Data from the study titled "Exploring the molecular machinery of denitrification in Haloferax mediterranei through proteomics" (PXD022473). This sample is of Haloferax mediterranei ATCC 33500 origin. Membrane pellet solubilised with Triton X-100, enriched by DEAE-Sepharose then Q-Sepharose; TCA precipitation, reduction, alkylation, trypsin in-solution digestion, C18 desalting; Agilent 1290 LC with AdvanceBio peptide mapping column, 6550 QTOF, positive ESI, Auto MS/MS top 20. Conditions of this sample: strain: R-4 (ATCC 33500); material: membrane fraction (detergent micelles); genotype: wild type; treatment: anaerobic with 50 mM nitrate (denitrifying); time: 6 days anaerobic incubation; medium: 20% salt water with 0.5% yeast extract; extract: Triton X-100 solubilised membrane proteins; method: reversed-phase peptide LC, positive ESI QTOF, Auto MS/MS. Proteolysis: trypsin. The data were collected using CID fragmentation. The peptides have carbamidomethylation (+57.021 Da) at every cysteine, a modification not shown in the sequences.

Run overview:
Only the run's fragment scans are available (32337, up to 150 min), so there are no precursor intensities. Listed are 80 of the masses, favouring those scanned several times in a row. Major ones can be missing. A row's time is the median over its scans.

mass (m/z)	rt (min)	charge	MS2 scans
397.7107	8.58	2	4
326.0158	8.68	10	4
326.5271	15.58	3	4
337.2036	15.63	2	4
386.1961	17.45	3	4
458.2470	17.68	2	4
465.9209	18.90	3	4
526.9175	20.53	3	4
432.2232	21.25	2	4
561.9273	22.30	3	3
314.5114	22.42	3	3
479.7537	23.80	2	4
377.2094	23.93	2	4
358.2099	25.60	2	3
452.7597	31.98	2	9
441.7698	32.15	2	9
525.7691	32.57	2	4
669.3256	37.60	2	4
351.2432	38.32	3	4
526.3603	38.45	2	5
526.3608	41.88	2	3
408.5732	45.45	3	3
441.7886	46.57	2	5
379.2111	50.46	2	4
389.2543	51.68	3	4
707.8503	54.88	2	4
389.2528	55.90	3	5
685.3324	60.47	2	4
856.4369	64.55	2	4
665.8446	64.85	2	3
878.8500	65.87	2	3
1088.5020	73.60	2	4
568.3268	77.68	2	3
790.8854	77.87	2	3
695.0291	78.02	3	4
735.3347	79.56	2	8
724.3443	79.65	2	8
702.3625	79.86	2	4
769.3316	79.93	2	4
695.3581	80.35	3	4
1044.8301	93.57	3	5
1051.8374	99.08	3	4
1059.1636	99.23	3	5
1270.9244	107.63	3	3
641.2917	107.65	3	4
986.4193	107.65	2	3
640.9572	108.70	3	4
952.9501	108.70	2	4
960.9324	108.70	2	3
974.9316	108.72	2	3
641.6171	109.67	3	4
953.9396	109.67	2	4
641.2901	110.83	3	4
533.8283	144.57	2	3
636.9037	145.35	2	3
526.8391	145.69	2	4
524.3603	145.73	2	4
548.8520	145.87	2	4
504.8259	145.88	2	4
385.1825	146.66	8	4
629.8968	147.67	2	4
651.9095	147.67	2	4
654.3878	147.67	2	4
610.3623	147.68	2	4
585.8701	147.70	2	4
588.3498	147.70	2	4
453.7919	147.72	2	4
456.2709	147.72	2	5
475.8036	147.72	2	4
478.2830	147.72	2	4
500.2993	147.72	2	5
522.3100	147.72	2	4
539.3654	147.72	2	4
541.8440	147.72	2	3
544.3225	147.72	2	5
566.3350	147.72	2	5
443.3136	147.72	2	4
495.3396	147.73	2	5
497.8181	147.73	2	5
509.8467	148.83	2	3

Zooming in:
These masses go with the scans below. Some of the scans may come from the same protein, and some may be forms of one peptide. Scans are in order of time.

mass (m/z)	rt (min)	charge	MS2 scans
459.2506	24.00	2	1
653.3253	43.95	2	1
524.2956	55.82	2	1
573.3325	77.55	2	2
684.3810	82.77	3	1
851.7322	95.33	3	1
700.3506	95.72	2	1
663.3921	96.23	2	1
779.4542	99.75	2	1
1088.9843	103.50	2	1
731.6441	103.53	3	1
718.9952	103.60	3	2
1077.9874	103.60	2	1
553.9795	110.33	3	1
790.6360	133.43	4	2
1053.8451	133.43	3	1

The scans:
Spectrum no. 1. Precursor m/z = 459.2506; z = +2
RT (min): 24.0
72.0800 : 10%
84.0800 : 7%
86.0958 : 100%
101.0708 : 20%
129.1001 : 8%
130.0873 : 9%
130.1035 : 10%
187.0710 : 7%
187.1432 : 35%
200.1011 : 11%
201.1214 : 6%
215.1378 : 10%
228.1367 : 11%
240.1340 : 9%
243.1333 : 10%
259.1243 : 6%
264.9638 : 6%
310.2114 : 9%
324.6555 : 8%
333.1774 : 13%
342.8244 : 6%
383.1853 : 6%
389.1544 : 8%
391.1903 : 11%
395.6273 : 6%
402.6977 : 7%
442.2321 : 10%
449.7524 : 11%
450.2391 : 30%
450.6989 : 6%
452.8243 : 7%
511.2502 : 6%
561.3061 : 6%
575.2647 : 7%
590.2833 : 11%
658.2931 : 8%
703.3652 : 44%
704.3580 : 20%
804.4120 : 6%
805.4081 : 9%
Identified fragments:
immonium K-NH3	84.0800
immonium L/I	86.0958
immonium Q	101.0708
y1-NH3	130.0873
internal GE	187.0710
a2	187.1432
b2	215.1378
internal LE	243.1333
b3-H2O	310.2114
y3	333.1774
y5	590.2833
y6	703.3652
y7	804.4120
Top candidate: LTLEQGEK - secure, 98%
Source protein: Cupin (HFX_2181, I3R6L0)

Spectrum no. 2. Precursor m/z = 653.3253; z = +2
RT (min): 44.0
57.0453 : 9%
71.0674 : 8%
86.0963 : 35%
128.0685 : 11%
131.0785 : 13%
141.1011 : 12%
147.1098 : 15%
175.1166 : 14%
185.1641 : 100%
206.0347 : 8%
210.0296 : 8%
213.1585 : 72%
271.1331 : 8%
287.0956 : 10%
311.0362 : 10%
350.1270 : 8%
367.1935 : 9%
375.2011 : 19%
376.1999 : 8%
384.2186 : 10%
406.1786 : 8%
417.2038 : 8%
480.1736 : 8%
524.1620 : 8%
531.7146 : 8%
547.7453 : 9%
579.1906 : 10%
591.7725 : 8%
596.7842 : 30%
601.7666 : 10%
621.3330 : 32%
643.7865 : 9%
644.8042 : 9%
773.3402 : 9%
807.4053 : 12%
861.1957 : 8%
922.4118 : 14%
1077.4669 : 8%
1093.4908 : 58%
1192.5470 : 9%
Identified fragments:
immonium L/I	86.0963
y1	175.1166
a2	185.1641
b2	213.1585
internal GND	287.0956
b4-NH3	367.1935
y3	375.2011
b4	384.2186
y11++	596.7842
y5	621.3330
precursor-NH3++	644.8042
y7	807.4053
y8	922.4118
y10	1093.4908
y11	1192.5470
Top candidate: LVGNDGEFVAER - secure, 99%
Source protein: NAD(P)/FAD-dependent oxidoreductase (trxB, I3R3D5)

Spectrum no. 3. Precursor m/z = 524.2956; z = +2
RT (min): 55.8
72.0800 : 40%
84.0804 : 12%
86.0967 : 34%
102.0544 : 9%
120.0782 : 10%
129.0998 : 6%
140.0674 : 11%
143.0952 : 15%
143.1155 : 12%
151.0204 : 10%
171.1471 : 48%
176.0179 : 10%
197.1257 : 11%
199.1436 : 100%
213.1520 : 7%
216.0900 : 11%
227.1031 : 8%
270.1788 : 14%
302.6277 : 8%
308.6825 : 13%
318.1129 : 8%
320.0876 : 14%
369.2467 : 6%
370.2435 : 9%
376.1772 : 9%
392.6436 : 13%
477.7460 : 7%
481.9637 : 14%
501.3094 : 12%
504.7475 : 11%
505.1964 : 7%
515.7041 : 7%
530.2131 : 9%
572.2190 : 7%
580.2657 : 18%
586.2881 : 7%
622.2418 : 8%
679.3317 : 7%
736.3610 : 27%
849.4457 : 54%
Identified fragments:
immonium V	72.0800
immonium K-NH3	84.0804
immonium L/I	86.0967
immonium F	120.0782
y1-H2O	129.0998
a2	171.1471
b2	199.1436
internal VLG	270.1788
b4	369.2467
y3	376.1772
y5	580.2657
y6	679.3317
y7	736.3610
y8	849.4457
Top candidate: VVLGVGFNDK - secure, 99%
Source protein: NAD(P)/FAD-dependent oxidoreductase (trxB, I3R3D5)

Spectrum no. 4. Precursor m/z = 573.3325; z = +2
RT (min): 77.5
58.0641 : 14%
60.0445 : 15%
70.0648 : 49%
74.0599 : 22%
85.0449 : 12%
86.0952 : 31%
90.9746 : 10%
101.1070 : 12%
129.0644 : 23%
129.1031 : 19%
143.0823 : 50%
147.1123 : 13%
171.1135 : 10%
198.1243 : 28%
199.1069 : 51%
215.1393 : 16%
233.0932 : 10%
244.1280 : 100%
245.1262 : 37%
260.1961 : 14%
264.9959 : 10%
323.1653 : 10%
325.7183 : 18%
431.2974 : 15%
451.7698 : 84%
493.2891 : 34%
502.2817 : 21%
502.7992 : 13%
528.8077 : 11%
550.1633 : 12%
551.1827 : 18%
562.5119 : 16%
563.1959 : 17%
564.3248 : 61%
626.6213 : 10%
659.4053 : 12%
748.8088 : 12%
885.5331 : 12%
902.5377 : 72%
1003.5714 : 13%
Identified fragments:
immonium P	70.0648
immonium T	74.0599
immonium L/I	86.0952
immonium K	101.1070
y1-H2O	129.1031
b2	143.0823
y1	147.1123
internal GL	171.1135
internal TP	199.1069
b3	244.1280
internal PF	245.1262
y2	260.1961
b4-H2O	323.1653
y8++	451.7698
y9-H2O++	493.2891
y10-H2O++	528.8077
precursor-H2O++	564.3248
y8	902.5377
y9	1003.5714
Top candidate: AATPFVEGLLK - probable, 90%
Source protein: Uracil phosphoribosyltransferase (upp, I3R8S6)

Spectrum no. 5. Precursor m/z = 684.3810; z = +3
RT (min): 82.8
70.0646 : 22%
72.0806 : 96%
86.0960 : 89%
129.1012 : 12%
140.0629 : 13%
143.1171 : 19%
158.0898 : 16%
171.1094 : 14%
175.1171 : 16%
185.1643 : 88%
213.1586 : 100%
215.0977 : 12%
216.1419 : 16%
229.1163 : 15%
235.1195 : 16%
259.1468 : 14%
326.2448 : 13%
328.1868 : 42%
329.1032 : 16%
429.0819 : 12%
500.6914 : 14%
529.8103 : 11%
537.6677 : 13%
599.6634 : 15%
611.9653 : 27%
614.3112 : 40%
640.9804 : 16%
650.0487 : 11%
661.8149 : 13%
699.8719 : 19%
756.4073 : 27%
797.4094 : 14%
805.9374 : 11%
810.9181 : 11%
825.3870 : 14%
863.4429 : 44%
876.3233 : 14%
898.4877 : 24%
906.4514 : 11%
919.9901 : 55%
Identified fragments:
immonium P	70.0646
immonium V	72.0806
immonium L/I	86.0960
y1-NH3	158.0898
y1	175.1171
a2	185.1643
b2	213.1586
internal LD	229.1163
internal PH	235.1195
b3	326.2448
internal VLD	328.1868
y11++	614.3112
y12++	699.8719
y13++	756.4073
y14-NH3++	797.4094
y14++	805.9374
y15++	863.4429
y8	906.4514
y16++	919.9901
Top candidate: LVLDVLK(carb)PHSPSTVEFAR - uncertain, 40%
Source protein: DUF211 domain-containing protein (HFX_2855, I3R8G5), if the peptide is right

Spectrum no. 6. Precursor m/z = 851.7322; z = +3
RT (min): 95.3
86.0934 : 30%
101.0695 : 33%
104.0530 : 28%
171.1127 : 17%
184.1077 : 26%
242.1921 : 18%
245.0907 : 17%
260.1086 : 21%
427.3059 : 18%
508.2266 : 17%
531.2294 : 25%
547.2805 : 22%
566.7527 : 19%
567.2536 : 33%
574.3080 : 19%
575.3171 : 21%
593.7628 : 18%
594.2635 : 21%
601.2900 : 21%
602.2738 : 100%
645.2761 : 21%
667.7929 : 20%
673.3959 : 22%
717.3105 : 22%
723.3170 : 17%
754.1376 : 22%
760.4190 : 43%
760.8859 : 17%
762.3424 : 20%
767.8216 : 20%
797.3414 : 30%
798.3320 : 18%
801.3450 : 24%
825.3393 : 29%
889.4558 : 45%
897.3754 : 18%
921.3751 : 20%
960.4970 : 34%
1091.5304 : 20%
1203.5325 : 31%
Identified fragments:
immonium L/I	86.0934
a1	101.0695
immonium M	104.0530
internal VA	171.1127
b9++	531.2294
b10++	566.7527
b11-NH3++	593.7628
b11-NH3++ 13C	594.2635
y11-H2O++	601.2900
b11++	602.2738
b12++	667.7929
y6	673.3959
b13-NH3++	723.3170
y7	760.4190
b14++	797.3414
b7	801.3450
y8	889.4558
b16++	897.3754
y9	960.4970
y10	1091.5304
b11	1203.5325
Top candidate: QNRDEASPYAAMQMAESVADQIK - probable, 90%
Source protein: Small ribosomal subunit protein uS11 (rps11P, I3R8A7)

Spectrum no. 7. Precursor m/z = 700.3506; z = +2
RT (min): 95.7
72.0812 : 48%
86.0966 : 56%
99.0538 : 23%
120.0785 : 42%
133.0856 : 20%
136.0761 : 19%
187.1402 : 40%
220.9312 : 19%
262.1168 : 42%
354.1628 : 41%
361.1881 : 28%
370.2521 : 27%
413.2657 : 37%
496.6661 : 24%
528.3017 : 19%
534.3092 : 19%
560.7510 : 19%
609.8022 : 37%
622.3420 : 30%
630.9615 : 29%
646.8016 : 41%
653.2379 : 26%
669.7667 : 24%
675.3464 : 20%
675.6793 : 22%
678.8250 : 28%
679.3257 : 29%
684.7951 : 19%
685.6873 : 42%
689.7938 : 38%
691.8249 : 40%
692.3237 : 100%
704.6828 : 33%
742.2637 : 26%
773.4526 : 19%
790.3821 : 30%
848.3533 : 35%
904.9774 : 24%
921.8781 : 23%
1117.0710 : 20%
Identified fragments: -
Top candidate: not identified

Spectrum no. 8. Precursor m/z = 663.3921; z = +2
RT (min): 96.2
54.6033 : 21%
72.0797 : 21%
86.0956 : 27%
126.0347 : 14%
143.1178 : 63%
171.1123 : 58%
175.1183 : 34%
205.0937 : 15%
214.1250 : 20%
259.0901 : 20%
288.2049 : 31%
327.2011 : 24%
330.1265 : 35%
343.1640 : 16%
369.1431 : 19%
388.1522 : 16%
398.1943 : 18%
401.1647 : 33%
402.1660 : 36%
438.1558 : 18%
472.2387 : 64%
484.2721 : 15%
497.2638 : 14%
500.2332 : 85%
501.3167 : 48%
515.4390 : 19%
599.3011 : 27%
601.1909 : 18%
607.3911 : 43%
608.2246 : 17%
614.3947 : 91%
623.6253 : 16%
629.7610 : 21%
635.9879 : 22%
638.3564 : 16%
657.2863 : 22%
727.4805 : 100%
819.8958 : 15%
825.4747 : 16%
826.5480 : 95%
Identified fragments:
immonium V	72.0797
immonium L/I	86.0956
a2	143.1178
b2	171.1123
y1	175.1183
y2	288.2049
internal INV	327.2011
internal DDV	330.1265
b4	401.1647
a5	472.2387
b5	500.2332
y4	501.3167
b6	599.3011
y5	614.3947
y6	727.4805
b8	825.4747
y7	826.5480
Top candidate: GLDDVVIINVLR - secure, 99%
Source protein: Uracil phosphoribosyltransferase (upp, I3R8S6)

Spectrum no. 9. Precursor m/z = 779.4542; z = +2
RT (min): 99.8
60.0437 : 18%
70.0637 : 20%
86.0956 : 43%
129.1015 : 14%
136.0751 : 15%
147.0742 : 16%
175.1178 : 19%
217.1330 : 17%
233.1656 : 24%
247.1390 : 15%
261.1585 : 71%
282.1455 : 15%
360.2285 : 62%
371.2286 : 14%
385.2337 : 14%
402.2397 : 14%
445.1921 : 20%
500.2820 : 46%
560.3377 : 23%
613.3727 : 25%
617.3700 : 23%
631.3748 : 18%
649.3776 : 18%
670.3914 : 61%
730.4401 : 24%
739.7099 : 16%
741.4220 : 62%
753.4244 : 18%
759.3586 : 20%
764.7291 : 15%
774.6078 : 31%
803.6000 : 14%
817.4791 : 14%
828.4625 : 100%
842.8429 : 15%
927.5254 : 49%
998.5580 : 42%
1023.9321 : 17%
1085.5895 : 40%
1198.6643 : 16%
Identified fragments:
immonium S	60.0437
immonium P	70.0637
immonium L/I	86.0956
y1	175.1178
a2	233.1656
b2	261.1585
b3	360.2285
internal VLSA	371.2286
b5	560.3377
b6-H2O	613.3727
b6	631.3748
y13++	649.3776
y6	670.3914
b7	730.4401
y7	741.4220
b8	817.4791
y8	828.4625
y9	927.5254
y10	998.5580
y11	1085.5895
y12	1198.6643
Top candidate: LFVLSAVSAPDGLLR - secure, 99%
Source protein: Uracil phosphoribosyltransferase (upp, I3R8S6)

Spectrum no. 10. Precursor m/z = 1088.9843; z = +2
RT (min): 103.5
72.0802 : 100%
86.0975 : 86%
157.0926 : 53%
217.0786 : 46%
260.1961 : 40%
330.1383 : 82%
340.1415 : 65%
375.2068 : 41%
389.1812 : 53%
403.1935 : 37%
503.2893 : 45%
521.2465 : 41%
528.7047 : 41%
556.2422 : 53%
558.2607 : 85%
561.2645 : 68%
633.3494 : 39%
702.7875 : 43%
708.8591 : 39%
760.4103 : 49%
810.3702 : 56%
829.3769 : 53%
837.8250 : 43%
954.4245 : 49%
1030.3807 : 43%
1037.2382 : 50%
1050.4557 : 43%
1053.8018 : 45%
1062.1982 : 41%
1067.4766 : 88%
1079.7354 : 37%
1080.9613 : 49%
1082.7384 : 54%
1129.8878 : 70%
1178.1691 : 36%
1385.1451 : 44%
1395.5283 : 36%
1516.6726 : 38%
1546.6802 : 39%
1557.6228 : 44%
Identified fragments: -
Top candidate: no reliable match

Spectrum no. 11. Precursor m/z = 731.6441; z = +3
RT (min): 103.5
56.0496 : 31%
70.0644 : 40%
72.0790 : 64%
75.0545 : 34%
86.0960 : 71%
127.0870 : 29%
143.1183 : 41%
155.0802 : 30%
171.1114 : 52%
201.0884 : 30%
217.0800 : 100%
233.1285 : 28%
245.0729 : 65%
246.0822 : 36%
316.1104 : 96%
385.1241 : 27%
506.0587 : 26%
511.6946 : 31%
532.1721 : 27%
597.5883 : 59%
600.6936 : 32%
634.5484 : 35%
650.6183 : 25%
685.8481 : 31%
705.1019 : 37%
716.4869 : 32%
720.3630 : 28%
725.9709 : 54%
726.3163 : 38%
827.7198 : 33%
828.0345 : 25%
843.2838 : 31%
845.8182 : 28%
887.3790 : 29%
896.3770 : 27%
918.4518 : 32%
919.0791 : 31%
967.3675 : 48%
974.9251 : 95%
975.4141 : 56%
Identified fragments: -
Top candidate: unassigned

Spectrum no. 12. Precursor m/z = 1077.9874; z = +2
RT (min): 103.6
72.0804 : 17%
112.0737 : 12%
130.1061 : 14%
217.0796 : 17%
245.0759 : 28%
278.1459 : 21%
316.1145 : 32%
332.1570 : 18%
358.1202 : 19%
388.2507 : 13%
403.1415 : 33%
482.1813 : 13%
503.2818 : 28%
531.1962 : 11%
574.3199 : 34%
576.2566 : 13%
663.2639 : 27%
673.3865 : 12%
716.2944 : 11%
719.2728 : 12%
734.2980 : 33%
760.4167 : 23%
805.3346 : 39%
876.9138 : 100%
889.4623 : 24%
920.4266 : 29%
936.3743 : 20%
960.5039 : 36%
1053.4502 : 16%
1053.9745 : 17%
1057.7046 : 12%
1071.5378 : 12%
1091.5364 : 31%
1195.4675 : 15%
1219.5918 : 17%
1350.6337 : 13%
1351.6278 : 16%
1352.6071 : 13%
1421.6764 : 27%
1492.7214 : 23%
Compared with scan 6, this peptide measures about 398.21 Da lighter. Recurring here: scan 6's y6, y7, y8, y9 and y10. Moved by the same mass: that scan's b7 to 403.1415 (b4 here), b11 to 805.3346 (b8 here).
Identified fragments:
immonium V	72.0804
a2	217.0796
b2	245.0759
b3	316.1145
internal PYA	332.1570
y3	388.2507
b4	403.1415
b5-H2O	482.1813
y4	503.2818
y5	574.3199
b6	663.2639
y6	673.3865
b7-H2O	716.2944
b7	734.2980
y7	760.4167
b8	805.3346
y16++	876.9138
y8	889.4623
y17++	920.4266
b9	936.3743
y9	960.5039
y10	1091.5364
b11	1195.4675
y11	1219.5918
y12	1350.6337
y12 13C	1351.6278
y13	1421.6764
y14	1492.7214
Top candidate: DEASPYAAMQMAESVADQIK - secure, 99%
Source protein: Small ribosomal subunit protein uS11 (rps11P, I3R8A7)

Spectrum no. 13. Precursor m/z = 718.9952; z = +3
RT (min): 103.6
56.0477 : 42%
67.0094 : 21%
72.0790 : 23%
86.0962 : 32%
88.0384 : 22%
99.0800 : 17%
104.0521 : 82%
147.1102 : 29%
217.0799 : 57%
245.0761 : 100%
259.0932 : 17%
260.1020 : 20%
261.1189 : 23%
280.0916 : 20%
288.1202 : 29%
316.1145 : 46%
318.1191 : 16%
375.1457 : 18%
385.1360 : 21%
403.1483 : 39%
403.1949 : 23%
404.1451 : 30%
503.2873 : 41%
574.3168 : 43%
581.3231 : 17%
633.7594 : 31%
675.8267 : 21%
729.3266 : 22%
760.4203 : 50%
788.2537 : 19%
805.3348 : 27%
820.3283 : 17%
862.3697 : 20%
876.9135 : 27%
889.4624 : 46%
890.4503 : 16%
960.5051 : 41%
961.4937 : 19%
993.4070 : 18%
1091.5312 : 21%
Same neutral mass as scan 12, in a different charge state and at about the same time. The peaks in common include that scan's b8, y4, y5, y7, y8, y9, y10 and y16++.
Identified fragments:
immonium V	72.0790
immonium L/I	86.0962
a1	88.0384
immonium M	104.0521
y1	147.1102
a2	217.0799
b2	245.0761
a3	288.1202
b3	316.1145
b4-H2O	385.1360
b4	403.1483
internal PYAA	403.1949
y4	503.2873
y5	574.3168
y12++	675.8267
y7	760.4203
b8	805.3348
y16++	876.9135
y8	889.4624
y9	960.5051
y10	1091.5312
Top candidate: DEASPYAAMQMAESVADQIK - secure, 99%
Source protein: Small ribosomal subunit protein uS11 (rps11P, I3R8A7)

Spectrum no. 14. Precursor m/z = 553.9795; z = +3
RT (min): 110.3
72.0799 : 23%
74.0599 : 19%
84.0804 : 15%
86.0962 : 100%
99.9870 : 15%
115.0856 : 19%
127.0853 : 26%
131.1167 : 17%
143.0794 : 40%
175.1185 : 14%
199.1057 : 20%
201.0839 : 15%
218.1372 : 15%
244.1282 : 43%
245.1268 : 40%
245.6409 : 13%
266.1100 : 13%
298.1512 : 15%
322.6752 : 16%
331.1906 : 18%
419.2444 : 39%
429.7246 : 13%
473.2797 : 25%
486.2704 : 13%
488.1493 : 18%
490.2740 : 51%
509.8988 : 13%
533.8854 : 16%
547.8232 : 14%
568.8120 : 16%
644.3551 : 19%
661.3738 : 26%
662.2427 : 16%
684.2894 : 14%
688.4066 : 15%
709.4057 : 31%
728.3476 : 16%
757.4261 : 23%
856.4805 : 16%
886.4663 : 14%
Against scan 4, this peptide measures about 514.27 Da heavier. Shared peaks include that scan's b2 and b3. Shifted by that mass: that scan's y1 to 661.3738 (y5 here).
Identified fragments:
immonium V	72.0799
immonium T	74.0599
immonium L/I	86.0962
a2	115.0856
b2	143.0794
y1	175.1185
internal TP	199.1057
b3	244.1282
internal PF	245.1268
y4++	245.6409
y5-NH3++	322.6752
y5++	331.1906
y4	490.2740
y5-NH3	644.3551
y5	661.3738
y6-NH3	757.4261
b9	886.4663
Top candidate: AATPFVEGLLK(carb)AFPR - probable, 90%
Source protein: Uracil phosphoribosyltransferase (upp, I3R8S6)

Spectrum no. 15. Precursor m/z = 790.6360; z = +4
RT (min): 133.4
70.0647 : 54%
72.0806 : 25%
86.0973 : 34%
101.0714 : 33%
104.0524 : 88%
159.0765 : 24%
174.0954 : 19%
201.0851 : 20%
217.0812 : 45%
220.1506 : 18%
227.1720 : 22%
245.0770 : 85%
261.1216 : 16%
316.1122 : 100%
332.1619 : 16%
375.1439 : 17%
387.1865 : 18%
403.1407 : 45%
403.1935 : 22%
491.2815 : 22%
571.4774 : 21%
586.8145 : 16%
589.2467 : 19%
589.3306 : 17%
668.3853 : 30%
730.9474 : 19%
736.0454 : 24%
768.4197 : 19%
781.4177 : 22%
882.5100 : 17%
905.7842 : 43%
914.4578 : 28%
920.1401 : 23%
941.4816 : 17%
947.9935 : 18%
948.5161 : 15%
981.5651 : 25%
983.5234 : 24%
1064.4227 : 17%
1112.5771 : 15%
Identified fragments: -
Top candidate: no peptide assigned

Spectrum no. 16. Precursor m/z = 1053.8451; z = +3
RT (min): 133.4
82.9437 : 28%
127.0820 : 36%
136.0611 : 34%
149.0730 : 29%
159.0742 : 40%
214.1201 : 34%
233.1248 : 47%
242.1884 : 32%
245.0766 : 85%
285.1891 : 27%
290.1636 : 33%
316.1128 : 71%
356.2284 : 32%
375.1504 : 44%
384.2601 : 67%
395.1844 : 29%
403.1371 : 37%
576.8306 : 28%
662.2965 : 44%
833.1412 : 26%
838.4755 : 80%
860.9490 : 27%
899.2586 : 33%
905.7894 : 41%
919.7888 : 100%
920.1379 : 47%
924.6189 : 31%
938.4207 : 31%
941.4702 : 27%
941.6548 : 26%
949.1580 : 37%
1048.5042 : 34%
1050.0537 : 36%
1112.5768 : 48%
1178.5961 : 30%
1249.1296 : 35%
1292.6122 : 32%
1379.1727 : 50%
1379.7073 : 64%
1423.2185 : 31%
Identified fragments: -
Top candidate: unidentified

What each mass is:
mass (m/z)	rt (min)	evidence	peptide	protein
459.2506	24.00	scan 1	LTLEQGEK	Cupin (I3R6L0)
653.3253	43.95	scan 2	LVGNDGEFVAER	trxB
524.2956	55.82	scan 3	VVLGVGFNDK	trxB
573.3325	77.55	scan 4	AATPFVEGLLK	upp
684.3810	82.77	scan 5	LVLDVLK(carb)PHSPSTVEFAR (only a guess)	DUF211 domain-containing protein (I3R8G5), if the peptide is right
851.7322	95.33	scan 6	QNRDEASPYAAMQMAESVADQIK	rps11P
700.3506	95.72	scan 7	unlabelled	-
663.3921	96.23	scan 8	GLDDVVIINVLR	upp
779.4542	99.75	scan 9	LFVLSAVSAPDGLLR	upp
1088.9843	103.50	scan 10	unlabelled	-
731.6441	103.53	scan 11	unlabelled	-
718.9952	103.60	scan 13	DEASPYAAMQMAESVADQIK	rps11P
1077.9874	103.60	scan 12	DEASPYAAMQMAESVADQIK	rps11P
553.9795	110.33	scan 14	AATPFVEGLLK(carb)AFPR	upp
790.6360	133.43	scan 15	unlabelled	-
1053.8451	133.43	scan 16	unlabelled	-

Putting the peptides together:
- Scans 2 and 3: 2 peptides of NAD(P)/FAD-dependent oxidoreductase (trxB, I3R3D5). These scans cover residues 99-120 of its 342 residues.
- Scans 4, 8, 9 and 14: 4 peptides of Uracil phosphoribosyltransferase (upp, I3R8S6). These scans cover residues 75-101 and 172-186 of its 226 residues.
- Scans 6, 12 and 13: 2 peptides of Small ribosomal subunit protein uS11 (rps11P, I3R8A7). These scans cover residues 46-68 of its 130 residues.